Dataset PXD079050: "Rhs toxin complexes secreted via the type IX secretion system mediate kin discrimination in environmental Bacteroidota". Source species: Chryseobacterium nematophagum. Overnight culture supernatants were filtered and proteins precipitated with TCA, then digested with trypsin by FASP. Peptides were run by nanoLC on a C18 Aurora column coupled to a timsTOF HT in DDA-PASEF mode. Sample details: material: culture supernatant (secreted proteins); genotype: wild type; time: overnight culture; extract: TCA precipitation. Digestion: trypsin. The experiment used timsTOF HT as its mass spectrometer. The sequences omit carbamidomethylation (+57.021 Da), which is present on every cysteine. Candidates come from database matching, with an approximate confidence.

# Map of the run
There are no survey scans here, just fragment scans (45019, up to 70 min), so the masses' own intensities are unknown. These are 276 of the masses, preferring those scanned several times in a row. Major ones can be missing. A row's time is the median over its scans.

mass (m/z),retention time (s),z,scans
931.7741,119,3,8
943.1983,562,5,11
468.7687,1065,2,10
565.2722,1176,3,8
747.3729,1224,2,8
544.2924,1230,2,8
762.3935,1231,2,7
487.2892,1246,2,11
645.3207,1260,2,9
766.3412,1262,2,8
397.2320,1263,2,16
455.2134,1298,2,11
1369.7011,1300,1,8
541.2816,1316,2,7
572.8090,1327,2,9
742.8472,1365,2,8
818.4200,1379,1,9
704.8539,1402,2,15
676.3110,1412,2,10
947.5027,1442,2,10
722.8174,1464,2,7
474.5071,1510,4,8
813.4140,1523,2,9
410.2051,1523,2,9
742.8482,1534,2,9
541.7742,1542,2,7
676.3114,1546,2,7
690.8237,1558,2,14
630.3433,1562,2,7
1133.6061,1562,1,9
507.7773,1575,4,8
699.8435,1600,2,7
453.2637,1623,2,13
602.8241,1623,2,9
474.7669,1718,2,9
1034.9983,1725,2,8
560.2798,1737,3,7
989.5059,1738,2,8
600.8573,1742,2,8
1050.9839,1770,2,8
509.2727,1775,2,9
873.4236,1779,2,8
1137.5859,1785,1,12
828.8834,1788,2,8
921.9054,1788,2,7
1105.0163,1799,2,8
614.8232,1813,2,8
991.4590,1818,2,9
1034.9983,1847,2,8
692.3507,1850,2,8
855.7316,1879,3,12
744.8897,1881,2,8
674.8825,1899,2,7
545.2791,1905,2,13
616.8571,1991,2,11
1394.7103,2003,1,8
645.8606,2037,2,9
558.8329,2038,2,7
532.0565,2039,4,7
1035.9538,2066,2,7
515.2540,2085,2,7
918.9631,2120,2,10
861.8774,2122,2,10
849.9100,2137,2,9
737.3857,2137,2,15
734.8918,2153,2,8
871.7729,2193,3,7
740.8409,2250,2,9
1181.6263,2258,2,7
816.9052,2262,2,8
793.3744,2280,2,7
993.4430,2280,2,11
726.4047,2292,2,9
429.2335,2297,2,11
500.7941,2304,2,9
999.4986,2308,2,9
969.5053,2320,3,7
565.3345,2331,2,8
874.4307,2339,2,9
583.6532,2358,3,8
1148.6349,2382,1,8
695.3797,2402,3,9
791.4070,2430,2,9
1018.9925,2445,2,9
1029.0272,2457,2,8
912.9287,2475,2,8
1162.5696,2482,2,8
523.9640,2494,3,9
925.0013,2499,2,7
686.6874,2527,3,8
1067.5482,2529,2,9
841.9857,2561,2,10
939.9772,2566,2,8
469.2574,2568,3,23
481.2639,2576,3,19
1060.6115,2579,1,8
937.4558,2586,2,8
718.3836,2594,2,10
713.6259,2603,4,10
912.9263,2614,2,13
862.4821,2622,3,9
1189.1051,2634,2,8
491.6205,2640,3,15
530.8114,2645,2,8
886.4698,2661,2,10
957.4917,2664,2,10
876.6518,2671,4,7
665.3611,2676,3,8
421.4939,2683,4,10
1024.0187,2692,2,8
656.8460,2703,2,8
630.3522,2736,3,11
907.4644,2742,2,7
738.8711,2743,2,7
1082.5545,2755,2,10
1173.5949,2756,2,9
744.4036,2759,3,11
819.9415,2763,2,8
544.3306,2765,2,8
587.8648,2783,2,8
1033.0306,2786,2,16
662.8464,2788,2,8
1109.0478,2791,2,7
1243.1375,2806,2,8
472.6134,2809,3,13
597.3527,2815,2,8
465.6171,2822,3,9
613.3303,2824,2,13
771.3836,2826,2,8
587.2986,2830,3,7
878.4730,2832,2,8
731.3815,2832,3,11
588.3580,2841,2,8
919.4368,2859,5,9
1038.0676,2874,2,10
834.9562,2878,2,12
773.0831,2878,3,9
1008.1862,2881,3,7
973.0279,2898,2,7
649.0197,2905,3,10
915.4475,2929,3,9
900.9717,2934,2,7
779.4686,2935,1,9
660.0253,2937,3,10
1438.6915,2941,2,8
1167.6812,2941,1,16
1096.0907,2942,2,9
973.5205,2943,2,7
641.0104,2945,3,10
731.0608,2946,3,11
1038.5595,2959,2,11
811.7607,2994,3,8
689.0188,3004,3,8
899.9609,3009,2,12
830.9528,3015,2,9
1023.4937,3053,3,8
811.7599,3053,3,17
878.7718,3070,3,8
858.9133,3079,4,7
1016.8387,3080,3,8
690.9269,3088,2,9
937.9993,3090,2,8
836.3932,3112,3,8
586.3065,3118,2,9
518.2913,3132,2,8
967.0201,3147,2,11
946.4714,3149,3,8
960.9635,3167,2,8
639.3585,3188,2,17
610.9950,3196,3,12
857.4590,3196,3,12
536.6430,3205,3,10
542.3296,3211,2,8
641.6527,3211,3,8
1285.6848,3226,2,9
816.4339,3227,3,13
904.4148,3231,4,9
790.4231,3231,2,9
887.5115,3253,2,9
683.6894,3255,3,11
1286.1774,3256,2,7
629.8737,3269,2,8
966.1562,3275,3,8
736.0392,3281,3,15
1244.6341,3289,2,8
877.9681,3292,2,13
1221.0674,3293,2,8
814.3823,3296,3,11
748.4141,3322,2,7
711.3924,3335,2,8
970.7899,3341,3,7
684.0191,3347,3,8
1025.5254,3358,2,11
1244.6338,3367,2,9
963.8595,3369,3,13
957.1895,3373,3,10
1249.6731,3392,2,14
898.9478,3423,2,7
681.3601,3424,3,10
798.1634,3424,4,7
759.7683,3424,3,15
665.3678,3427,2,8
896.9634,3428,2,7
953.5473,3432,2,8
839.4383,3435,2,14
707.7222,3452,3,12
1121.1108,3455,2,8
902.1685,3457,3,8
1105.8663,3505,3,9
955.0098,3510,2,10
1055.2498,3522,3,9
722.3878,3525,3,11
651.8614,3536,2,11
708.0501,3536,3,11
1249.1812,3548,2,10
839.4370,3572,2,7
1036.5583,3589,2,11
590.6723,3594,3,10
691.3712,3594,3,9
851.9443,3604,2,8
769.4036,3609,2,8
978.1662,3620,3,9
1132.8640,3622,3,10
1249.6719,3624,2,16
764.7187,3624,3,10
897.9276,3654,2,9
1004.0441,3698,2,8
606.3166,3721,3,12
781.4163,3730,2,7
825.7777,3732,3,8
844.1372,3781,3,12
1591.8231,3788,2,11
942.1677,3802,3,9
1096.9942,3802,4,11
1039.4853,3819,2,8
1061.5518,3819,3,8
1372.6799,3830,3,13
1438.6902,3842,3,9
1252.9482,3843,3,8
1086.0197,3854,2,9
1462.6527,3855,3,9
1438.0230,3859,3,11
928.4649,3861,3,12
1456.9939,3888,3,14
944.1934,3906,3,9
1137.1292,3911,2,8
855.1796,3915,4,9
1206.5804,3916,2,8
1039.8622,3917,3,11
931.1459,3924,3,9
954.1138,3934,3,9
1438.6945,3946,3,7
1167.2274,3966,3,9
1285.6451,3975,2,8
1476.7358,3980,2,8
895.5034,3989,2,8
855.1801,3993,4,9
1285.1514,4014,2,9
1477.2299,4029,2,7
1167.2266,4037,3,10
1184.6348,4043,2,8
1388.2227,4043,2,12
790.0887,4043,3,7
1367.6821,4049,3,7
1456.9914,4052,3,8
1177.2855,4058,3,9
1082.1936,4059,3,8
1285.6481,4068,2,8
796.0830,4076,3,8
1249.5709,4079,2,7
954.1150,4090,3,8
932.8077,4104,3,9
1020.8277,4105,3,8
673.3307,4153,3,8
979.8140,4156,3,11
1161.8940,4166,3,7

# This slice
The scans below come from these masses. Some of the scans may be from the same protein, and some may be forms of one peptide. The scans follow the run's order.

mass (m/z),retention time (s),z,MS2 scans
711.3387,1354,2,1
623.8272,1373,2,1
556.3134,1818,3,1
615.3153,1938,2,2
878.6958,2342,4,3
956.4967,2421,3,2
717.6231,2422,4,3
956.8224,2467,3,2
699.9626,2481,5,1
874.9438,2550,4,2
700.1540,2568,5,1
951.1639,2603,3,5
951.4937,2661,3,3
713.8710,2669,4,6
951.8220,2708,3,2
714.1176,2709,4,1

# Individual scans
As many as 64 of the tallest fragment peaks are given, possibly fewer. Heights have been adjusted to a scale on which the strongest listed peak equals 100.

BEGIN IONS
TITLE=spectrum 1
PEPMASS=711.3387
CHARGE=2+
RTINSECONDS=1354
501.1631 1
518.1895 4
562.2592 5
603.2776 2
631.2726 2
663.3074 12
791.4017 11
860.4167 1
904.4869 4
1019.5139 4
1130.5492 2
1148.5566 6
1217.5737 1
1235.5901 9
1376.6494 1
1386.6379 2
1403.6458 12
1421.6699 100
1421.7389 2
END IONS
Peaks accounted for: 562.26 y5; 663.31 y6; 791.40 y7; 904.49 y8; 1019.51 y9; 1148.56 y10; 1235.59 y11; 518.19 b4; 631.27 b5; 860.42 b7; 1130.55 y10-H2O; 1217.57 y11-H2O; 603.28 a5; 1421.67 prec
Candidate: WSEDIKTGTNDR, 0.99
Source protein: T9SS C-terminal target domain-containing protein (D1632_03715, A0A3M7LG42)

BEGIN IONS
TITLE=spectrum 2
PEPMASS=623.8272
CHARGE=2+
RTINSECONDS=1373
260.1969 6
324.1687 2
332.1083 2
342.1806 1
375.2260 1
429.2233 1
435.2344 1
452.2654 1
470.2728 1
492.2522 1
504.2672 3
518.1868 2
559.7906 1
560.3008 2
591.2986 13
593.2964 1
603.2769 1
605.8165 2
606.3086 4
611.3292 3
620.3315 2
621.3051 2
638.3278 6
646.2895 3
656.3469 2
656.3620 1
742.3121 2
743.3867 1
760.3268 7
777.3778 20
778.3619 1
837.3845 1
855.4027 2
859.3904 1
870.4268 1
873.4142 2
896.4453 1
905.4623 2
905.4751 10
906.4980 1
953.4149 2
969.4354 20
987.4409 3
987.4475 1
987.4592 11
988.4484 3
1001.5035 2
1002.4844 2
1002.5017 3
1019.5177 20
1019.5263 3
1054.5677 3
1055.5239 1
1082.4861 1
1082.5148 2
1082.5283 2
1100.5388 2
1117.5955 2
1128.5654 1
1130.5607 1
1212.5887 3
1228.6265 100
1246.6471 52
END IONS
Peaks accounted for: 260.20 y2; 375.23 y3; 504.27 y4; 591.30 y5; 777.38 y6; 905.48 y7; 1019.52 y8; 559.79 y9++; 342.18 b3; 470.27 b4; 656.35 b5; 743.39 b6; 987.45 b8; 1100.54 b9; 1001.50 y8-H2O; 1002.48 y8-NH3; 324.17 b3-H2O; 452.27 b4-H2O; 855.40 b7-NH3; 969.44 b8-H2O; 1082.53 b9-H2O; 1246.65 prec; 332.11 SED internal; 429.22 NKW internal; 518.19 WSED internal; 1002.50 y8-H2O isotope
Candidate: QVNKWSEDIK, 0.99
Source protein: T9SS C-terminal target domain-containing protein (D1632_03715, A0A3M7LG42)

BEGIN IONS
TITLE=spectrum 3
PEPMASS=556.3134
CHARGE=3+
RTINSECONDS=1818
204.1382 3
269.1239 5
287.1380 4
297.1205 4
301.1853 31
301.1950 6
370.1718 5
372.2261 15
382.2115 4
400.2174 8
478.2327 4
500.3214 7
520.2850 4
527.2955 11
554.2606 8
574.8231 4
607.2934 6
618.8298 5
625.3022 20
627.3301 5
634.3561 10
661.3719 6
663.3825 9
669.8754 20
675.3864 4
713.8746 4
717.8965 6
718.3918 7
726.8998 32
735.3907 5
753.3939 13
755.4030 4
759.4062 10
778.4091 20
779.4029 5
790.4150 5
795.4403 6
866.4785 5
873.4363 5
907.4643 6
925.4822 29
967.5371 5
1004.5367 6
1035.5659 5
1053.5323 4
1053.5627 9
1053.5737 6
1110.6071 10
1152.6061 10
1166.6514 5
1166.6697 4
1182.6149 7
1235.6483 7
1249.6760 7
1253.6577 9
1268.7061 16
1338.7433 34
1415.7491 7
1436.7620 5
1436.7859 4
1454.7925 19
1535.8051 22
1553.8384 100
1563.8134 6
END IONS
Peaks accounted for: 204.14 y2; 301.19 y3; 372.23 y4; 500.32 y5; 663.38 y6; 778.41 y7; 925.48 y8; 1053.57 y9; 527.30 y9++; 1166.65 y10; 634.36 y11++; 1338.74 y12; 669.88 y12++; 726.90 y13++; 1553.84 y14; 400.22 b4; 1004.54 b9; 907.46 y8-H2O; 1035.57 y9-H2O; 574.82 y10-H2O++; 1249.68 y11-H2O; 661.37 y12-NH3++; 717.90 y13-H2O++; 718.39 y13-NH3++; 1535.81 y14-H2O; 382.21 b4-H2O; 269.12 TNA-H2O internal; 287.14 TNA internal; 478.23 DYKA internal; 554.26 KFDY internal
Candidate: ITNATLKFDYKAPGK, 0.99
Source protein: T9SS C-terminal target domain-containing protein (D1632_03715, A0A3M7LG42)

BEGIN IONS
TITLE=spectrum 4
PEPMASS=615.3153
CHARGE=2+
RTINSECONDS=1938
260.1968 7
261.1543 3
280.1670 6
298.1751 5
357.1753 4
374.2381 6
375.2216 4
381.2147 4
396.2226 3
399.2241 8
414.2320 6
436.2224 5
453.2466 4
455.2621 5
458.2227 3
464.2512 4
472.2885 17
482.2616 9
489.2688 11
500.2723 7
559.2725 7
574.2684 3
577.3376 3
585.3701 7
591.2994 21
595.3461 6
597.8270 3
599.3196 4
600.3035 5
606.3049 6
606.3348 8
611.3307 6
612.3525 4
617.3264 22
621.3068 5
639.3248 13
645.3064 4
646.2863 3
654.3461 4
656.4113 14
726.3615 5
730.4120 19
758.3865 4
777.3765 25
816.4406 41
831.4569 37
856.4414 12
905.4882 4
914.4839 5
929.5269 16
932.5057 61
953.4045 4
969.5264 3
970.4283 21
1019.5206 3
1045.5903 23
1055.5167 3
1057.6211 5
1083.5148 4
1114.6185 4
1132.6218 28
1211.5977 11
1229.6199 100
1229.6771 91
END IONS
Against scan 2, this peptide measures about 17.02 Da lighter. Shared peaks include that scan's y2, y3, y5, y6 and y8. Shifted by that mass: that scan's b4 to 453.25, b5 to 639.32, b6 to 726.36, b8 to 970.43, b9 to 1083.51.
Peaks accounted for: 260.20 y2; 375.22 y3; 591.30 y5; 777.38 y6; 1019.52 y8; 453.25 b4; 639.32 b5; 726.36 b6; 970.43 b8; 1083.51 b9; 574.27 y5-NH3; 436.22 b4-NH3; 621.31 b5-H2O; 953.40 b8-NH3; 611.33 a5; 1055.52 a9; 606.30 prec-H2O++; 1229.62 prec
Candidate: [Gln->pyro-Glu]-QVNKWSEDIK, 0.99
Source protein: T9SS C-terminal target domain-containing protein (D1632_03715, A0A3M7LG42)

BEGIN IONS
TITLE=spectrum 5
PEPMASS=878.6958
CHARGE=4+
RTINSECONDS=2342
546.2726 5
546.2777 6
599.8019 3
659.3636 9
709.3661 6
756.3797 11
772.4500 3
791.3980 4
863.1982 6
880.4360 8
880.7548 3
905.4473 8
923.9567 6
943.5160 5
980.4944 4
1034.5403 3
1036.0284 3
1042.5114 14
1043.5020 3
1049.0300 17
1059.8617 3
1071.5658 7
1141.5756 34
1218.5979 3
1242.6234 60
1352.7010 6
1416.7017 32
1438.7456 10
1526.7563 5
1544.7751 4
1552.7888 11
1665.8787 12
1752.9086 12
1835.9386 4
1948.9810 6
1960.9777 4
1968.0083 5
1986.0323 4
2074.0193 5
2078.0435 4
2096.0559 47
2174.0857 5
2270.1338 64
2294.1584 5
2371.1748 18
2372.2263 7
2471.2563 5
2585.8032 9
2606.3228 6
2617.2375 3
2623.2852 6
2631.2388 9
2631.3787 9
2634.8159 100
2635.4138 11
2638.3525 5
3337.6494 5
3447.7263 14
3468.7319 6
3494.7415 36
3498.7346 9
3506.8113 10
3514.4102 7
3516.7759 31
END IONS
Peaks accounted for: 546.28 y4; 659.36 y5; 772.45 y6; 943.52 y8; 1071.57 y9; 1218.60 y10; 1416.70 y12; 1544.78 y13; 880.44 y15++; 923.96 y16++; 980.49 y17++; 2074.02 y18; 2270.13 y20; 2371.17 y21; 905.45 b8; 1042.51 b9; 1141.58 b10; 1242.62 b11; 1438.75 b13; 1552.79 b14; 1665.88 b15; 1752.91 b16; 1968.01 b18; 2096.06 b19; 2294.16 b21; 3337.65 b30; 1352.70 y12-CH4SO; 1526.76 y13-H2O; 1835.94 b17-H2O; 2078.04 b19-H2O
Candidate: TGTNDRFIHVTPVNLSTNQPTM[Oxidation]QGNIIHAYR, 0.99
Source protein: T9SS C-terminal target domain-containing protein (D1632_03715, A0A3M7LG42)

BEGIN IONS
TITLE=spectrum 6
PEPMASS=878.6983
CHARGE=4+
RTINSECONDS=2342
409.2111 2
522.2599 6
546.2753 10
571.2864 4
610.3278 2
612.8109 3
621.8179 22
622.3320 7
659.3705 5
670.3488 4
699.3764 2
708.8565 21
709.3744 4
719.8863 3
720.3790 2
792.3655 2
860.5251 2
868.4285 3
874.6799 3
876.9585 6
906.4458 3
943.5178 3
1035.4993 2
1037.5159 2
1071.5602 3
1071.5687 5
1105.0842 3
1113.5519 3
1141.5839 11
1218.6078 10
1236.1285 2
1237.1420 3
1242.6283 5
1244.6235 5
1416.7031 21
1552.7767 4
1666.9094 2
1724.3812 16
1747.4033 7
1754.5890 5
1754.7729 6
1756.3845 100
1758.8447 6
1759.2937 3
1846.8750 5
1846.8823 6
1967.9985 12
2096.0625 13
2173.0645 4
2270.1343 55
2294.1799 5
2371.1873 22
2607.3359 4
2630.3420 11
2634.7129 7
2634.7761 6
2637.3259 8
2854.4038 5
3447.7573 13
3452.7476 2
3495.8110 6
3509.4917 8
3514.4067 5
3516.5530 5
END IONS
Same precursor as scan 5 and at about the same time. The peaks in common include scan 5's y4, y5, y8, y9, y10, y12, y20 and y21.
Peaks accounted for: 546.28 y4; 659.37 y5; 943.52 y8; 1071.57 y9; 1218.61 y10; 1416.70 y12; 708.86 y12++; 1846.88 y16; 1037.52 y18++; 2173.06 y19; 2270.13 y20; 2371.19 y21; 2607.34 y23; 792.37 b7; 1141.58 b10; 571.29 b10++; 1242.63 b11; 621.82 b11++; 670.35 b12++; 719.89 b13++; 1552.78 b14; 876.96 b16++; 1968.00 b18; 2096.06 b19; 2294.18 b21; 612.81 b11-H2O++; 868.43 b16-NH3++; 1756.38 prec++
Candidate: TGTNDRFIHVTPVNLSTNQPTM[Oxidation]QGNIIHAYR, 0.99
Source protein: T9SS C-terminal target domain-containing protein (D1632_03715, A0A3M7LG42)

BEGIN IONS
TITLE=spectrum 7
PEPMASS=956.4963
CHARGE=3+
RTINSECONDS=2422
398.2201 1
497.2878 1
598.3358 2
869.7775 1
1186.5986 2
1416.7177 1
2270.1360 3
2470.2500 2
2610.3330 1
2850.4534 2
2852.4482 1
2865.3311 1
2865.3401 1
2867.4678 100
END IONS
Compared with scan 5, the neutral mass is about 644.29 Da lighter. Shared peaks include that scan's y12 and y20. Moved by the same mass: that scan's b9 to 398.22 (b3 here), b10 to 497.29 (b4 here), b11 to 598.34 (b5 here).
Peaks accounted for: 1416.72 y12; 2270.14 y20; 2470.25 y22; 869.78 y23+++; 398.22 b3; 497.29 b4; 598.34 b5; 2867.47 prec
Candidate: FIHVTPVNLSTNQPTM[Oxidation]QGNIIHAYR, 0.60; or something unlisted, 0.40
Source protein: T9SS C-terminal target domain-containing protein (D1632_03715, A0A3M7LG42), if the peptide is right

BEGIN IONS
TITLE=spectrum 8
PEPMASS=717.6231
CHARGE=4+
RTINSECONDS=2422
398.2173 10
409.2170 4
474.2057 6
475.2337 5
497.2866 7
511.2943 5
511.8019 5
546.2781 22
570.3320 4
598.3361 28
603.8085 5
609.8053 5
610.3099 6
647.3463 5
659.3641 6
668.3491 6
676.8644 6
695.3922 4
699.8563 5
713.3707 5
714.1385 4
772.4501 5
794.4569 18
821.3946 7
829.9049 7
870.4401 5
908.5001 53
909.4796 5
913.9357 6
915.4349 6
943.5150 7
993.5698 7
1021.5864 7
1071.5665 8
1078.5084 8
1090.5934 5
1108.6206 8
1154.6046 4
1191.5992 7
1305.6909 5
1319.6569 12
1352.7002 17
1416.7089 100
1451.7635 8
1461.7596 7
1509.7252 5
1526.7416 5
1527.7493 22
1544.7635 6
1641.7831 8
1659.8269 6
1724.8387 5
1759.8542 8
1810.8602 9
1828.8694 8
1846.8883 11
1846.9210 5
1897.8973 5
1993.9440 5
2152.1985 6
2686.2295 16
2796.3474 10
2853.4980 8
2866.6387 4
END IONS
Against scan 5, the neutral mass is about 644.29 Da lighter. The peaks in common include scan 5's y4, y5, y6, y8, y9, y12 and y13. Shifted by that mass: that scan's b9 to 398.22 (b3 here), b10 to 497.29 (b4 here), b11 to 598.34 (b5 here), b13 to 794.46 (b7 here), b14 to 908.50 (b8 here).
Peaks accounted for: 409.22 y3; 546.28 y4; 659.36 y5; 772.45 y6; 943.52 y8; 1071.57 y9; 609.81 y10++; 1319.66 y11; 1416.71 y12; 1544.76 y13; 829.90 y14++; 1759.85 y15; 1846.89 y16; 398.22 b3; 497.29 b4; 598.34 b5; 695.39 b6; 794.46 b7; 908.50 b8; 1021.59 b9; 511.29 b9++; 1108.62 b10; 1451.76 b13; 1154.60 y10-CH4SO; 1352.70 y12-CH4SO; 699.86 y12-H2O++; 1526.74 y13-H2O; 1527.75 y13-NH3; 1641.78 y14-NH3; 821.39 y14-NH3++; 1828.87 y16-H2O; 915.43 y16-NH3++; 1090.59 b10-H2O; 1305.69 b12-H2O; 713.37 prec-NH3++++; 474.21 QPTM[Oxidation] internal; 610.31 y10++ isotope
Candidate: FIHVTPVNLSTNQPTM[Oxidation]QGNIIHAYR, 0.99
Source protein: T9SS C-terminal target domain-containing protein (D1632_03715, A0A3M7LG42)

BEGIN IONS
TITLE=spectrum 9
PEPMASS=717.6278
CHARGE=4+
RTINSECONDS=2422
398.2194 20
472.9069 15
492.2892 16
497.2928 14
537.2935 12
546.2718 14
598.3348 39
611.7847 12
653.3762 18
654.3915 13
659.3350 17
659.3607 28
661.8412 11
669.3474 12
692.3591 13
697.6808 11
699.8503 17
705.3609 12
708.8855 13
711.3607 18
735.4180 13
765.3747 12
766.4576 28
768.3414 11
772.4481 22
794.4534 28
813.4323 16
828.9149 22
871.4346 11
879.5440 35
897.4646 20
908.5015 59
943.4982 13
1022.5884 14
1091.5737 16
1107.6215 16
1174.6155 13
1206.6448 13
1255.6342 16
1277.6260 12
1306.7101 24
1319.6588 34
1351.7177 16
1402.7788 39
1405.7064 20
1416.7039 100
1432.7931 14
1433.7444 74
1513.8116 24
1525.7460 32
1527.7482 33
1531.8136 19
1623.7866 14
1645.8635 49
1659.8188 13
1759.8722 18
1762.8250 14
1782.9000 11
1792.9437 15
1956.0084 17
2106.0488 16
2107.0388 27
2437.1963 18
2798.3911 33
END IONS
The same precursor as scan 8 and at about the same time. Shared peaks include scan 8's b8, y4, y5, y6, y8, y11, y12 and y15.
Peaks accounted for: 546.27 y4; 659.36 y5; 772.45 y6; 943.50 y8; 1319.66 y11; 1416.70 y12; 472.91 y12+++; 1759.87 y15; 398.22 b3; 497.29 b4; 598.33 b5; 794.45 b7; 908.50 b8; 699.85 y12-H2O++; 1527.75 y13-NH3; 871.43 y15-H2O++; 1782.90 y16-CH4SO; 1351.72 y24-H2O++; 1091.57 b10-NH3; 1433.74 b13-H2O; 1531.81 b14-NH3; 766.46 a7
Candidate: FIHVTPVNLSTNQPTM[Oxidation]QGNIIHAYR, 0.99
Source protein: T9SS C-terminal target domain-containing protein (D1632_03715, A0A3M7LG42)

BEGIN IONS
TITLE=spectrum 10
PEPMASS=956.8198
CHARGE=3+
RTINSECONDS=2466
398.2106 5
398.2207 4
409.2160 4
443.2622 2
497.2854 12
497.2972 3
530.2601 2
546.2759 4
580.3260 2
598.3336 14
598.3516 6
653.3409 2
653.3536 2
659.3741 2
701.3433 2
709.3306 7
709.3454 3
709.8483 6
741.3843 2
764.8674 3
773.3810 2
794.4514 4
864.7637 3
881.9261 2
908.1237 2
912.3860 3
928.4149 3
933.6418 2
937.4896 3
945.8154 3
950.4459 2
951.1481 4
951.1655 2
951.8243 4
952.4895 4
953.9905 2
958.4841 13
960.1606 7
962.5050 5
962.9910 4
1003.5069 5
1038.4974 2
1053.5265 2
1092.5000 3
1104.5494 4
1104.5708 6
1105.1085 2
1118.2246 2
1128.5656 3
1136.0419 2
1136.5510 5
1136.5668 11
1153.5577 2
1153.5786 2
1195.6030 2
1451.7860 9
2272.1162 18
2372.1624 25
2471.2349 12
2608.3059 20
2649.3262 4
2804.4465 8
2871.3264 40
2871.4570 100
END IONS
Peaks accounted for: 409.22 y3; 546.28 y4; 659.37 y5; 709.35 y12++; 773.38 y13++; 1136.04 y20++; 2372.16 y21; 2471.23 y22; 2608.31 y23; 398.22 b3; 497.29 b4; 598.33 b5; 794.45 b7; 1451.79 b13; 962.99 b17++; 764.87 y13-NH3++; 580.33 b5-H2O; 653.35 b12-H2O++; 953.99 b17-H2O++; 1153.58 b21-NH3++; 951.15 prec-NH3+++; 1136.55 y20++ isotope
Candidate: FIHVTPVNLSTNQPTM[Oxidation]QGN[Deamidated]IIHAYR, 0.45; or FIHVTPVNLSTNQPTM[Oxidation]Q[Deamidated]GNIIHAYR, 0.35; or something unlisted, 0.20
Source protein: T9SS C-terminal target domain-containing protein (D1632_03715, A0A3M7LG42), if the peptide is right

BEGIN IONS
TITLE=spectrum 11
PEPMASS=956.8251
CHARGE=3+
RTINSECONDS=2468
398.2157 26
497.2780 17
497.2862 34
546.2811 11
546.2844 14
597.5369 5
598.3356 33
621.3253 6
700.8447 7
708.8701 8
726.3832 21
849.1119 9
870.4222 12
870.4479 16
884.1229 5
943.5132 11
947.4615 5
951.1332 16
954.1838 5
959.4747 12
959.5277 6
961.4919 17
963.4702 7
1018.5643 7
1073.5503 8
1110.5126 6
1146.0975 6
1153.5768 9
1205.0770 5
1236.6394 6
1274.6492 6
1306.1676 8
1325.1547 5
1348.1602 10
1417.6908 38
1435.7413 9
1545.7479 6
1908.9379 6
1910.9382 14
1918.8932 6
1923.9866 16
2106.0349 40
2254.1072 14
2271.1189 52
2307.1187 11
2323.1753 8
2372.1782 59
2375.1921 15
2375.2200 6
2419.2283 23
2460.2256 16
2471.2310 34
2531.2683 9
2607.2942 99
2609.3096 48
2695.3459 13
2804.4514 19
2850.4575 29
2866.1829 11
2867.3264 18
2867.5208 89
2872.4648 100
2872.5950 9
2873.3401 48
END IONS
Relative to scan 9, this peptide measures about 0.97 Da heavier. The peaks in common include scan 9's b3, b4, b5, y4 and y8. Moved by the same mass: that scan's y12 to 1417.69.
Peaks accounted for: 546.28 y4; 943.51 y8; 1417.69 y12; 1545.75 y13; 2271.12 y20; 2372.18 y21; 2471.23 y22; 398.22 b3; 497.29 b4; 598.34 b5; 726.38 b13++; 963.47 b17++; 2323.18 b21; 2460.23 b22; 2531.27 b23; 2254.11 y20-NH3; 1908.94 b17-NH3; 1153.58 b21-NH3++; 951.13 prec-NH3+++
Candidate: FIHVTPVNLSTNQPTM[Oxidation]Q[Deamidated]GNIIHAYR, 0.85; or something unlisted, 0.15
Source protein: T9SS C-terminal target domain-containing protein (D1632_03715, A0A3M7LG42)

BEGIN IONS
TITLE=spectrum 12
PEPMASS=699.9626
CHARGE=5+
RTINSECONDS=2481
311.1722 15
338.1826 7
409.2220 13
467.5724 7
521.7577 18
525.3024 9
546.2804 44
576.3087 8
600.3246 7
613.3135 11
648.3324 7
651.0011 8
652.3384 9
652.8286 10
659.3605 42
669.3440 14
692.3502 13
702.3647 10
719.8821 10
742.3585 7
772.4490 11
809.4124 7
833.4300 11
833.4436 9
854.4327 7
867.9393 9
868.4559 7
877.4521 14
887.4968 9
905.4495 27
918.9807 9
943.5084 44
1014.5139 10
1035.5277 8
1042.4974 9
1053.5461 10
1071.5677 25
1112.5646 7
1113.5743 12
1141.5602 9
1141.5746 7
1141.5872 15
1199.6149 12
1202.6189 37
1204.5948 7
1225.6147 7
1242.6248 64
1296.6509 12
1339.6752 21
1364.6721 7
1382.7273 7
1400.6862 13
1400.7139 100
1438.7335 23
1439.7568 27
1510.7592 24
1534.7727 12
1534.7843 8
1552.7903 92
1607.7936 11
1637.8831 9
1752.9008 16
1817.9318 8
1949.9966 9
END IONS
Against scan 5, this peptide measures about 15.98 Da lighter. The peaks in common include that scan's b13, b14, b16, y4, y5, y6, y8 and y9. Moved by the same mass: that scan's y10 to 1202.62, y12 to 1400.71.
Peaks accounted for: 338.18 y2; 409.22 y3; 546.28 y4; 659.36 y5; 772.45 y6; 943.51 y8; 1071.57 y9; 1202.62 y10; 652.34 y11++; 1400.71 y12; 467.57 y12+++; 905.45 b8; 1042.50 b9; 521.76 b9++; 1141.57 b10; 1242.62 b11; 1339.68 b12; 1438.73 b13; 719.88 b13++; 1552.79 b14; 833.44 b15++; 1752.90 b16; 1053.55 b29+++; 1382.73 y12-H2O; 692.35 y12-NH3++; 1510.76 y13-H2O; 1225.61 b11-NH3; 613.31 b11-NH3++; 1534.77 b14-H2O; 867.94 b16-H2O++; 868.46 b16-NH3++; 918.98 b17-NH3++; 1950.00 b18-H2O; 1204.59 b22-NH3++; 1296.65 b24-H2O++; 877.45 a8; 1014.51 a9; 1113.57 a10; 311.17 PVN internal
Candidate: TGTNDRFIHVTPVNLSTNQPTMQGNIIHAYR, 0.99
Source protein: T9SS C-terminal target domain-containing protein (D1632_03715, A0A3M7LG42)

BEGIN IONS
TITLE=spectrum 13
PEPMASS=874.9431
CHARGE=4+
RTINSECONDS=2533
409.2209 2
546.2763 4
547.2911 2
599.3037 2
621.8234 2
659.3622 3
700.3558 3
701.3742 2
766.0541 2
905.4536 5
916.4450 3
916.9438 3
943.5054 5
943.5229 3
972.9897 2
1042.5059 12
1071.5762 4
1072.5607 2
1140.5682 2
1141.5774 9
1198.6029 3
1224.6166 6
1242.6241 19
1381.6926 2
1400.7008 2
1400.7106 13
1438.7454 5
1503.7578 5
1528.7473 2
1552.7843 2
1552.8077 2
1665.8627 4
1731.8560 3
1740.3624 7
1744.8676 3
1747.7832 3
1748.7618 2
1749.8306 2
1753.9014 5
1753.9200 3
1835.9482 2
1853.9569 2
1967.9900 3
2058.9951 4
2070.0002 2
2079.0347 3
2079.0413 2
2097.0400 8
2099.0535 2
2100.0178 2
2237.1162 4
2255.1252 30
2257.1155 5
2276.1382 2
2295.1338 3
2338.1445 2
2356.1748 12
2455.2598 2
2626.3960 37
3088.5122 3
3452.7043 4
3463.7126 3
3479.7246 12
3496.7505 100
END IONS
Against scan 12, the neutral mass is about 0.97 Da heavier. The peaks in common include that scan's b13, b14, y3, y4, y5, y8, y9 and y12.
Peaks accounted for: 409.22 y3; 546.28 y4; 659.36 y5; 943.51 y8; 1071.58 y9; 1400.71 y12; 1744.87 y15; 916.45 y16++; 972.99 y17++; 2059.00 y18; 2255.13 y20; 2356.17 y21; 2455.26 y22; 905.45 b8; 1042.51 b9; 1141.58 b10; 1242.62 b11; 621.82 b11++; 1438.75 b13; 1552.78 b14; 1665.86 b15; 1853.96 b17; 1967.99 b18; 2097.04 b19; 2295.13 b21; 3088.51 b28; 2237.12 y20-H2O; 2338.14 y21-H2O; 1224.62 b11-H2O; 1835.95 b17-H2O; 2079.03 b19-H2O; 3496.75 prec; 916.94 y16++ isotope
Candidate: TGTNDRFIHVTPVNLSTNQ[Deamidated]PTMQGNIIHAYR, 0.80; or TGTNDRFIHVTPVNLSTN[Deamidated]QPTMQGNIIHAYR, 0.20
Source protein: T9SS C-terminal target domain-containing protein (D1632_03715, A0A3M7LG42)

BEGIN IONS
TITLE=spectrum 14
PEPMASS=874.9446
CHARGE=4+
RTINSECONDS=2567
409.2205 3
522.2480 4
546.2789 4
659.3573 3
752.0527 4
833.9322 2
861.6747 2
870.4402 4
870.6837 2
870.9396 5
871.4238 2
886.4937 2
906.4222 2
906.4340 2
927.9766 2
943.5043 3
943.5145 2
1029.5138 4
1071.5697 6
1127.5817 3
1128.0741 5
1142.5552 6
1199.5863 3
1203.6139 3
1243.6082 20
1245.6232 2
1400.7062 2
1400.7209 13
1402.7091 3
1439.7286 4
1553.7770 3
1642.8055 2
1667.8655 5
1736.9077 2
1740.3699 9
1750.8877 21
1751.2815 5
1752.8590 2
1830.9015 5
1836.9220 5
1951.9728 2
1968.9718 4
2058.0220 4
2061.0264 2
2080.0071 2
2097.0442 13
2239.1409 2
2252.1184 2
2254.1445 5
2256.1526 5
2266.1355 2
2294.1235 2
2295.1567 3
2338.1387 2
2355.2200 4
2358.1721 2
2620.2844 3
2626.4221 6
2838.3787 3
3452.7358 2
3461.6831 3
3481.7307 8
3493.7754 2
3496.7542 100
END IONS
Compared with scan 12, this peptide measures about 0.97 Da heavier. Recurring here: scan 12's y3, y4, y5, y8, y9 and y12. Moved by the same mass, divided by the ion's charge: that scan's b8 to 906.43, b9++ to 522.25, b10 to 1142.56, b11 to 1243.61, b13 to 1439.73.
Peaks accounted for: 409.22 y3; 546.28 y4; 659.36 y5; 886.49 y7; 943.51 y8; 1071.57 y9; 1400.71 y12; 1642.81 y14; 1830.90 y16; 2058.02 y18; 1029.51 y18++; 2254.14 y20; 1127.58 y20++; 752.05 y20+++; 2355.22 y21; 906.43 b8; 522.25 b9++; 1142.56 b10; 1243.61 b11; 1439.73 b13; 1553.78 b14; 833.93 b15++; 927.98 b17++; 1968.97 b18; 2097.04 b19; 2295.16 b21; 2838.38 b26; 2338.14 y21-NH3; 1836.92 b17-H2O; 1951.97 b18-NH3; 2080.01 b19-NH3; 870.44 prec-H2O++++; 870.68 prec-NH3++++; 3496.75 prec; 870.94 prec-NH3++++ isotope; 1128.07 y20++ isotope
Candidate: TGTN[Deamidated]DRFIHVTPVNLSTNQPTMQGNIIHAYR, 0.85; or something unlisted, 0.15
Source protein: T9SS C-terminal target domain-containing protein (D1632_03715, A0A3M7LG42)

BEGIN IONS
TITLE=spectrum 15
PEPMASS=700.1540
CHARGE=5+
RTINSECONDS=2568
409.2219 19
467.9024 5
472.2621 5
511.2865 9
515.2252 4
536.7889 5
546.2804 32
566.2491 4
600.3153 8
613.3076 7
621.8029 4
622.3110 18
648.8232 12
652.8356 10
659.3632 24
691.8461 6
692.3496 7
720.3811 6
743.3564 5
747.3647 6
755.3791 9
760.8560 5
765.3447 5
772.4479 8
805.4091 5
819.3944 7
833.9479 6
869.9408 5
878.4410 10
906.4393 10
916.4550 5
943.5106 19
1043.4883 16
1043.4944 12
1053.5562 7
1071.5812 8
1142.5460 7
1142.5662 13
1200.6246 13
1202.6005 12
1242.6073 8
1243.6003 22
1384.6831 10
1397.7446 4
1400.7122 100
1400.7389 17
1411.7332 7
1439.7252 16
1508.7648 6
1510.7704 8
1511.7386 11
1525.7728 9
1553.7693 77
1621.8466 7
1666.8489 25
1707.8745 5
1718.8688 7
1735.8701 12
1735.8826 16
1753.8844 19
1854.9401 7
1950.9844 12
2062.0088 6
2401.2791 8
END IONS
The same neutral mass as scan 14, at another charge and at about the same time. Shared peaks include scan 14's b13, b14, y3, y4, y5, y8, y9 and y12.
Peaks accounted for: 409.22 y3; 546.28 y4; 659.36 y5; 772.45 y6; 943.51 y8; 472.26 y8++; 1071.58 y9; 1202.60 y10; 1400.71 y12; 906.44 b8; 1043.49 b9; 1142.57 b10; 1243.60 b11; 622.31 b11++; 1439.73 b13; 720.38 b13++; 1553.77 b14; 1666.85 b15; 1753.88 b16; 1854.94 b17; 691.85 y12-H2O++; 692.35 y12-NH3++; 1510.77 y13-H2O; 1511.74 y13-NH3; 613.31 b11-H2O++; 1735.87 b16-H2O; 1950.98 b18-H2O; 878.44 a8; 1411.73 a13; 1525.77 a14; 511.29 PVNLS internal; 515.23 PTMQG internal
Candidate: TGTN[Deamidated]DRFIHVTPVNLSTNQPTMQGNIIHAYR, 0.85; or something unlisted, 0.15
Source protein: T9SS C-terminal target domain-containing protein (D1632_03715, A0A3M7LG42)

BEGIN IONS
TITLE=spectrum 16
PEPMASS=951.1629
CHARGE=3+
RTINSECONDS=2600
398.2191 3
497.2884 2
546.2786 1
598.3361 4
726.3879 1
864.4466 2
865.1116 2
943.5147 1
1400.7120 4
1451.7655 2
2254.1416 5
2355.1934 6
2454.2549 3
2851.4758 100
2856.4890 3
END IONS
Compared with scan 8, this peptide measures about 16.00 Da lighter. Recurring here: that scan's b3, b4, b5, b13, y4 and y8. Moved by the same mass: scan 8's y12 to 1400.71.
Peaks accounted for: 546.28 y4; 943.51 y8; 1400.71 y12; 2254.14 y20; 2355.19 y21; 2454.25 y22; 864.45 y23+++; 398.22 b3; 497.29 b4; 598.34 b5; 1451.77 b13; 726.39 b13++; 2851.48 prec
Candidate: FIHVTPVNLSTNQPTMQGNIIHAYR, 0.90
Source protein: T9SS C-terminal target domain-containing protein (D1632_03715, A0A3M7LG42)

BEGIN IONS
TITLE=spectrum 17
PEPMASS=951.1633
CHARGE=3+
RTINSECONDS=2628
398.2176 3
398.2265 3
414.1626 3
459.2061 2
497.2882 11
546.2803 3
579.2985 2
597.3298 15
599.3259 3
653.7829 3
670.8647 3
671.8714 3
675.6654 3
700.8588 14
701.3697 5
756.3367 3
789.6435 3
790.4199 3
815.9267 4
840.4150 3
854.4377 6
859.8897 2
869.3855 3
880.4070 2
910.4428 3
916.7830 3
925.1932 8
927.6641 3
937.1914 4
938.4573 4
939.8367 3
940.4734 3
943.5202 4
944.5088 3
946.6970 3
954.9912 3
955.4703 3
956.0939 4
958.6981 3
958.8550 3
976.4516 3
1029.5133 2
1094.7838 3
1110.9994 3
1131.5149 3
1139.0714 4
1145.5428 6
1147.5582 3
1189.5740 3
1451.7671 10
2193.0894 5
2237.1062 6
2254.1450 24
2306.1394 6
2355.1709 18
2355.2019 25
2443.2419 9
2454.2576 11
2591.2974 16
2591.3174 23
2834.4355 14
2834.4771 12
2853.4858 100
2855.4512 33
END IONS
Same precursor as scan 16 and at about the same time. Recurring here: scan 16's b3, b4, b13, y4, y8, y20, y21 and y22.
Peaks accounted for: 546.28 y4; 943.52 y8; 700.86 y12++; 1029.51 y18++; 2254.15 y20; 2355.20 y21; 2454.26 y22; 2591.32 y23; 398.22 b3; 497.29 b4; 1451.77 b13; 954.99 b17++; 2443.24 b22; 2237.11 y20-NH3
Candidate: FIHVTPVNLSTNQPTMQGNIIHAYR, 0.90
Source protein: T9SS C-terminal target domain-containing protein (D1632_03715, A0A3M7LG42)

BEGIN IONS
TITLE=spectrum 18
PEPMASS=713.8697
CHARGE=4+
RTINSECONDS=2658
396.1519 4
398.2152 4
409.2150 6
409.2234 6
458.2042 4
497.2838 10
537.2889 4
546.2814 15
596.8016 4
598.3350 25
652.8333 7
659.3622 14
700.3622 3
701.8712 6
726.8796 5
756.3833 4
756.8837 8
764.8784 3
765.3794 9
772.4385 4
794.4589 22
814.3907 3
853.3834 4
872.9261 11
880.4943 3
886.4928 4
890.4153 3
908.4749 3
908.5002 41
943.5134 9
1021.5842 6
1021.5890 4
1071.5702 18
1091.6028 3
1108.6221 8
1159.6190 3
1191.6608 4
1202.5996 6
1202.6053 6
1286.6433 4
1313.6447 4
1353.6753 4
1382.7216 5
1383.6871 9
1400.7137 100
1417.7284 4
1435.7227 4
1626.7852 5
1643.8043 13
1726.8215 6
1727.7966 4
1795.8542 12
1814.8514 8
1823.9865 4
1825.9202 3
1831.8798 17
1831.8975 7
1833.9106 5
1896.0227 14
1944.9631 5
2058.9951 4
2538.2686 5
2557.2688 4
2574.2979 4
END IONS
Relative to scan 17, this peptide measures about 0.98 Da heavier. Shared peaks include scan 17's b3, b4, y4 and y8.
Peaks accounted for: 409.22 y3; 546.28 y4; 659.36 y5; 772.44 y6; 886.49 y7; 943.51 y8; 1071.57 y9; 1202.61 y10; 1400.71 y12; 765.38 y13++; 1643.80 y14; 872.93 y15++; 1831.88 y16; 1944.96 y17; 2059.00 y18; 398.22 b3; 497.28 b4; 598.34 b5; 794.46 b7; 908.50 b8; 1021.58 b9; 1108.62 b10; 726.88 b13++; 1286.64 y11-NH3; 1382.72 y12-H2O; 1383.69 y12-NH3; 756.38 y13-H2O++; 1626.79 y14-NH3; 1726.82 y15-H2O; 1727.80 y15-NH3; 1814.85 y16-NH3; 2574.30 y23-H2O; 1091.60 b10-NH3; 1191.66 b11-H2O; 1435.72 b13-NH3; 458.20 PTMQ internal; 756.88 y13-H2O++ isotope
Candidate: FIHVTPVNLSTNQ[Deamidated]PTMQGNIIHAYR, 0.95; or FIHVTPVNLSTN[Deamidated]QPTMQGNIIHAYR, 0.05
Source protein: T9SS C-terminal target domain-containing protein (D1632_03715, A0A3M7LG42)

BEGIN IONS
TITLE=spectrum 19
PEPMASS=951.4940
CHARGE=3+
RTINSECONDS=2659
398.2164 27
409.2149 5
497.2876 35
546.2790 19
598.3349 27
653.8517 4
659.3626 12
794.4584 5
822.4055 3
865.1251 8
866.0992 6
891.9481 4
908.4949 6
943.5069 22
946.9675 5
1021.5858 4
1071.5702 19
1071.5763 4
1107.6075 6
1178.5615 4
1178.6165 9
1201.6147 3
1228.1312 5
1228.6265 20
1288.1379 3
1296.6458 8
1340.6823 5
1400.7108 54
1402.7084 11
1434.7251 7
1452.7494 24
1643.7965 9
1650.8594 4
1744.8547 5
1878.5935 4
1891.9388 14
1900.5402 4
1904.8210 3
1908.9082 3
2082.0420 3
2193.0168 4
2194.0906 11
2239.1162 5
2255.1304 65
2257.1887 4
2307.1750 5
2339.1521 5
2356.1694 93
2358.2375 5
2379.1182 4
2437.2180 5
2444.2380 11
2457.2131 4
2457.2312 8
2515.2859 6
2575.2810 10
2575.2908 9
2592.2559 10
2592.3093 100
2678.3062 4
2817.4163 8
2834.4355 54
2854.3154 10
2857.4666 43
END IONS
The same neutral mass as scan 18, at another charge and at about the same time. Shared peaks include scan 18's b9, y3, y4, y5, y8, y9, y12 and y14.
Peaks accounted for: 409.21 y3; 546.28 y4; 659.36 y5; 943.51 y8; 1071.57 y9; 1400.71 y12; 1643.80 y14; 822.41 y14++; 1744.85 y15; 2255.13 y20; 2356.17 y21; 1228.13 y22++; 2592.31 y23; 1296.65 y23++; 398.22 b3; 497.29 b4; 598.33 b5; 794.46 b7; 908.49 b8; 1021.59 b9; 1452.75 b13; 1650.86 b15; 2194.09 b20; 2307.18 b21; 2444.24 b22; 2515.29 b23; 2678.31 b24; 2339.15 y21-NH3; 2437.22 y22-H2O; 2575.28 y23-NH3; 1288.14 y23-NH3++; 653.85 b12-NH3++; 1434.73 b13-H2O; 1891.94 b17-H2O; 946.97 b17-NH3++
Candidate: FIHVTPVNLSTNQ[Deamidated]PTMQGNIIHAYR, 0.65; or FIHVTPVNLSTN[Deamidated]QPTMQGNIIHAYR, 0.35
Source protein: T9SS C-terminal target domain-containing protein (D1632_03715, A0A3M7LG42)

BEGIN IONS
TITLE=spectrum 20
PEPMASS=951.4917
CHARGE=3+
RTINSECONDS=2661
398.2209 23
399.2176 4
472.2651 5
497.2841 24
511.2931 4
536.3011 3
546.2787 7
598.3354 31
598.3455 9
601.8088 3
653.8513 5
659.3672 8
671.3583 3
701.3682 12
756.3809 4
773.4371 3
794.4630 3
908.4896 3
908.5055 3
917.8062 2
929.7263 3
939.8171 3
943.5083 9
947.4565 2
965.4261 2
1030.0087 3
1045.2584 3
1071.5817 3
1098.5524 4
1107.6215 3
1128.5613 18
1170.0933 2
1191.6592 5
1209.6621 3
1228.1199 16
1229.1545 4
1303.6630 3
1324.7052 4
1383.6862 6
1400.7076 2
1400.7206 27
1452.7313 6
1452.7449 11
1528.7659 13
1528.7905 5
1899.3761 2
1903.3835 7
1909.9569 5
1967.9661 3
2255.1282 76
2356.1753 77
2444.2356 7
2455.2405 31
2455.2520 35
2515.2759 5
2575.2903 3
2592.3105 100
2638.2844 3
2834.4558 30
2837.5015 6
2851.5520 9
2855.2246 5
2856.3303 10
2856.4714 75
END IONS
Same neutral mass as scan 18, in a different charge state and at about the same time. A modification may sit on another residue here, which would move the fragments between the two sites. The peaks in common include that scan's b5, b7, b8, y4, y5, y8, y9 and y12.
Peaks accounted for: 546.28 y4; 659.37 y5; 943.51 y8; 472.27 y8++; 1071.58 y9; 601.81 y10++; 1303.66 y11; 1400.71 y12; 1528.77 y13; 1030.01 y18++; 2255.13 y20; 2356.18 y21; 2455.24 y22; 1228.12 y22++; 2592.31 y23; 398.22 b3; 497.28 b4; 598.34 b5; 794.46 b7; 908.51 b8; 511.29 b9++; 1209.66 b11; 1324.71 b12; 1452.74 b13; 1909.96 b17; 2444.24 b22; 2515.28 b23; 1383.69 y12-NH3; 756.38 y13-NH3++; 1170.09 y21-NH3++; 2575.29 y23-NH3; 1191.66 b11-H2O; 653.85 b12-H2O++
Candidate: FIHVTPVNLSTN[Deamidated]QPTMQGNIIHAYR, 0.98
Source protein: T9SS C-terminal target domain-containing protein (D1632_03715, A0A3M7LG42)

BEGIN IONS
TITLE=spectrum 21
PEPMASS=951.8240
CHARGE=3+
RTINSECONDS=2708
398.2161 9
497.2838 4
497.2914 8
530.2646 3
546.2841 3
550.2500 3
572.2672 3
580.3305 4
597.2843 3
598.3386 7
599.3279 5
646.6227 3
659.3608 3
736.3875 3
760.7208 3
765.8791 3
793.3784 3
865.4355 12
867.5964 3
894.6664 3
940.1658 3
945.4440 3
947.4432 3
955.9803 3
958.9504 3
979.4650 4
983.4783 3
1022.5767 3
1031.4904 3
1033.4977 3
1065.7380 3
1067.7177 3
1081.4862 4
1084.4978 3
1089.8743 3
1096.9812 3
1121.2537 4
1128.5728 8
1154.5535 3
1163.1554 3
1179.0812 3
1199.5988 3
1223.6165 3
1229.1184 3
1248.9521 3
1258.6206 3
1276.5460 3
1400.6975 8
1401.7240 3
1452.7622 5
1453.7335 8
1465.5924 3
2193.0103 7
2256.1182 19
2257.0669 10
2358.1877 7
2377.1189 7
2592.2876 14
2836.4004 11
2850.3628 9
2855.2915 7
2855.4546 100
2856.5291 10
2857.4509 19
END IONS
Peaks accounted for: 546.28 y4; 659.36 y5; 1400.70 y12; 2256.12 y20; 1128.57 y20++; 1179.08 y21++; 398.22 b3; 497.28 b4; 598.34 b5; 1022.58 b9; 1453.73 b13; 955.98 b17++; 1258.62 b23++; 580.33 b5-H2O; 947.44 b17-NH3++
Candidate: FIHVTPVN[Deamidated]LSTNQ[Deamidated]PTMQGNIIHAYR, 0.50; or FIHVTPVN[Deamidated]LSTN[Deamidated]QPTMQGNIIHAYR, 0.25; or FIHVTPVNLSTN[Deamidated]Q[Deamidated]PTMQGNIIHAYR, 0.05; or something unlisted, 0.20
Source protein: T9SS C-terminal target domain-containing protein (D1632_03715, A0A3M7LG42), if the peptide is right

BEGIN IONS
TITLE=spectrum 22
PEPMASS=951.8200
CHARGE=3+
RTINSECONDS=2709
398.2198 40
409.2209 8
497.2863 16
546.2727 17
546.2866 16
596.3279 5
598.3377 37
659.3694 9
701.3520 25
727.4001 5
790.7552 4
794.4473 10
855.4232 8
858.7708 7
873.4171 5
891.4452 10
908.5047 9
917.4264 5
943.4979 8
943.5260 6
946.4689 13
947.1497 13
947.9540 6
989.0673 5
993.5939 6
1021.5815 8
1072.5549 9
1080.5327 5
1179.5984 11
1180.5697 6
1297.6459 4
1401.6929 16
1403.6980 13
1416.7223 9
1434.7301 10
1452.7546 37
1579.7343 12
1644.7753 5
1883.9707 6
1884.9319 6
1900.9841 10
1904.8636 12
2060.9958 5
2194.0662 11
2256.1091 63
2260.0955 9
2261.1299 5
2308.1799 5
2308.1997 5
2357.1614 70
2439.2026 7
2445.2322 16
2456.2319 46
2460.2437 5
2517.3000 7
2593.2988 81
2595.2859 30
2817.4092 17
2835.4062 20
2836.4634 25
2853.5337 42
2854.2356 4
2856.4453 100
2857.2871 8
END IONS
Relative to scan 20, the neutral mass is about 0.98 Da heavier. Recurring here: scan 20's b4, b5, b7, b8, b13, y4, y5 and y8. Shifted by that mass: that scan's b22 to 2445.23, y9 to 1072.55, y12 to 1401.69, y20 to 2256.11, y21 to 2357.16.
Peaks accounted for: 409.22 y3; 546.27 y4; 659.37 y5; 943.50 y8; 1072.55 y9; 1401.69 y12; 701.35 y12++; 1644.78 y14; 873.42 y15++; 2256.11 y20; 2357.16 y21; 2456.23 y22; 2593.30 y23; 398.22 b3; 497.29 b4; 598.34 b5; 794.45 b7; 908.50 b8; 1021.58 b9; 1452.75 b13; 891.45 b16++; 2308.18 b21; 2445.23 b22; 2439.20 y22-NH3; 596.33 b11-H2O++; 1434.73 b13-H2O; 993.59 a9
Candidate: FIHVTPVNLSTNQ[Deamidated]PTMQ[Deamidated]GNIIHAYR, 0.65; or FIHVTPVNLSTN[Deamidated]QPTMQ[Deamidated]GNIIHAYR, 0.25; or FIHVTPVNLSTNQ[Deamidated]PTMQGN[Deamidated]IIHAYR, 0.05
Source protein: T9SS C-terminal target domain-containing protein (D1632_03715, A0A3M7LG42)

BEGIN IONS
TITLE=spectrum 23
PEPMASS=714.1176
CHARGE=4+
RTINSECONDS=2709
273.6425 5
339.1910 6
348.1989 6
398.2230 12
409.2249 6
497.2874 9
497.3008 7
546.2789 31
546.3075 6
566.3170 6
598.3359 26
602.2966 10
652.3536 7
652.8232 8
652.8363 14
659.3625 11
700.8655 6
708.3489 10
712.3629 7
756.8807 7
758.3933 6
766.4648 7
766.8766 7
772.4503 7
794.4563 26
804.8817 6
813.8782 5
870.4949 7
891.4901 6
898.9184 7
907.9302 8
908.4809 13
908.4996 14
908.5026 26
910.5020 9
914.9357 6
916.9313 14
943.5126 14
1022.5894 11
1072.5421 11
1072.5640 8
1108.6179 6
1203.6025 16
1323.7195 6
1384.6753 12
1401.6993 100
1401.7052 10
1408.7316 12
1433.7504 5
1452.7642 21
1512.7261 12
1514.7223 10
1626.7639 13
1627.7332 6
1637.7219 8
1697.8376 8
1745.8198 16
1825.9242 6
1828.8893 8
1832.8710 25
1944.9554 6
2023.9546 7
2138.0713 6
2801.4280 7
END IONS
Compared with scan 20, the neutral mass is about 0.99 Da heavier. The peaks in common include scan 20's b4, b5, b7, b8, b13, y4, y5 and y8. Moved by the same mass, divided by the ion's charge: scan 20's y9 to 1072.56, y10++ to 602.30, y12 to 1401.70.
Peaks accounted for: 409.22 y3; 546.28 y4; 273.64 y4++; 659.36 y5; 772.45 y6; 943.51 y8; 1072.56 y9; 1203.60 y10; 602.30 y10++; 652.82 y11++; 1401.70 y12; 1745.82 y15; 1832.87 y16; 916.93 y16++; 398.22 b3; 497.29 b4; 598.34 b5; 348.20 b6++; 794.46 b7; 908.50 b8; 1108.62 b10; 1323.72 b12; 1452.76 b13; 1384.68 y12-NH3; 1512.73 y13-H2O; 756.88 y13-H2O++; 1626.76 y14-H2O; 1627.73 y14-NH3; 813.88 y14-H2O++; 907.93 y16-H2O++; 339.19 b6-H2O++; 891.49 b8-NH3; 546.31 b10-NH3++; 766.88 b14-NH3++; 766.46 a7
Candidate: FIHVTPVNLSTNQ[Deamidated]PTMQ[Deamidated]GNIIHAYR, 0.55; or FIHVTPVNLSTN[Deamidated]QPTMQ[Deamidated]GNIIHAYR, 0.20; or FIHVTPVNLSTNQPTMQ[Deamidated]GNIIHAYR via the M+1 peak, 0.20
Source protein: T9SS C-terminal target domain-containing protein (D1632_03715, A0A3M7LG42)

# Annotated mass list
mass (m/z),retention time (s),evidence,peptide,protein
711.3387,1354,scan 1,WSEDIKTGTNDR,T9SS C-terminal target domain-containing protein (A0A3M7LG42)
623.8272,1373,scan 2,QVNKWSEDIK,T9SS C-terminal target domain-containing protein (A0A3M7LG42)
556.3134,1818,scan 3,ITNATLKFDYKAPGK,T9SS C-terminal target domain-containing protein (A0A3M7LG42)
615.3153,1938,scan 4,[Gln->pyro-Glu]-QVNKWSEDIK,T9SS C-terminal target domain-containing protein (A0A3M7LG42)
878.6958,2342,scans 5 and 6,TGTNDRFIHVTPVNLSTNQPTM[Oxidation]QGNIIHAYR,T9SS C-terminal target domain-containing protein (A0A3M7LG42)
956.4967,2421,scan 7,FIHVTPVNLSTNQPTM[Oxidation]QGNIIHAYR (uncertain),"T9SS C-terminal target domain-containing protein (A0A3M7LG42), if the peptide is right"
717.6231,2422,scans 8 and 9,FIHVTPVNLSTNQPTM[Oxidation]QGNIIHAYR,T9SS C-terminal target domain-containing protein (A0A3M7LG42)
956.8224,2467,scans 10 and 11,FIHVTPVNLSTNQPTM[Oxidation]Q[Deamidated]GNIIHAYR,T9SS C-terminal target domain-containing protein (A0A3M7LG42)
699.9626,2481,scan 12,TGTNDRFIHVTPVNLSTNQPTMQGNIIHAYR,T9SS C-terminal target domain-containing protein (A0A3M7LG42)
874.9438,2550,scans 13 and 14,TGTN[Deamidated]DRFIHVTPVNLSTNQPTMQGNIIHAYR,T9SS C-terminal target domain-containing protein (A0A3M7LG42)
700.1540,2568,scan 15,TGTN[Deamidated]DRFIHVTPVNLSTNQPTMQGNIIHAYR,T9SS C-terminal target domain-containing protein (A0A3M7LG42)
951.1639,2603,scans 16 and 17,FIHVTPVNLSTNQPTMQGNIIHAYR,T9SS C-terminal target domain-containing protein (A0A3M7LG42)
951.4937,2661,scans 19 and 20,FIHVTPVNLSTN[Deamidated]QPTMQGNIIHAYR,T9SS C-terminal target domain-containing protein (A0A3M7LG42)
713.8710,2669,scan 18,FIHVTPVNLSTNQ[Deamidated]PTMQGNIIHAYR (site uncertain),T9SS C-terminal target domain-containing protein (A0A3M7LG42)
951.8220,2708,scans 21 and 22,FIHVTPVNLSTNQ[Deamidated]PTMQ[Deamidated]GNIIHAYR (site uncertain),T9SS C-terminal target domain-containing protein (A0A3M7LG42)
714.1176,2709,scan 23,FIHVTPVNLSTNQ[Deamidated]PTMQ[Deamidated]GNIIHAYR (modification uncertain),T9SS C-terminal target domain-containing protein (A0A3M7LG42)

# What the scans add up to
- Scans 1, 2, 3, 4, 5, 6, 8, 9, 11, 12, 13, 14, 15, 16, 17, 18, 19, 20, 22 and 23: 5 peptides of T9SS C-terminal target domain-containing protein (D1632_03715, A0A3M7LG42). These scans cover residues 51-91 and 99-113 of its 301 residues. Scans 7, 10 and 21 may belong here too.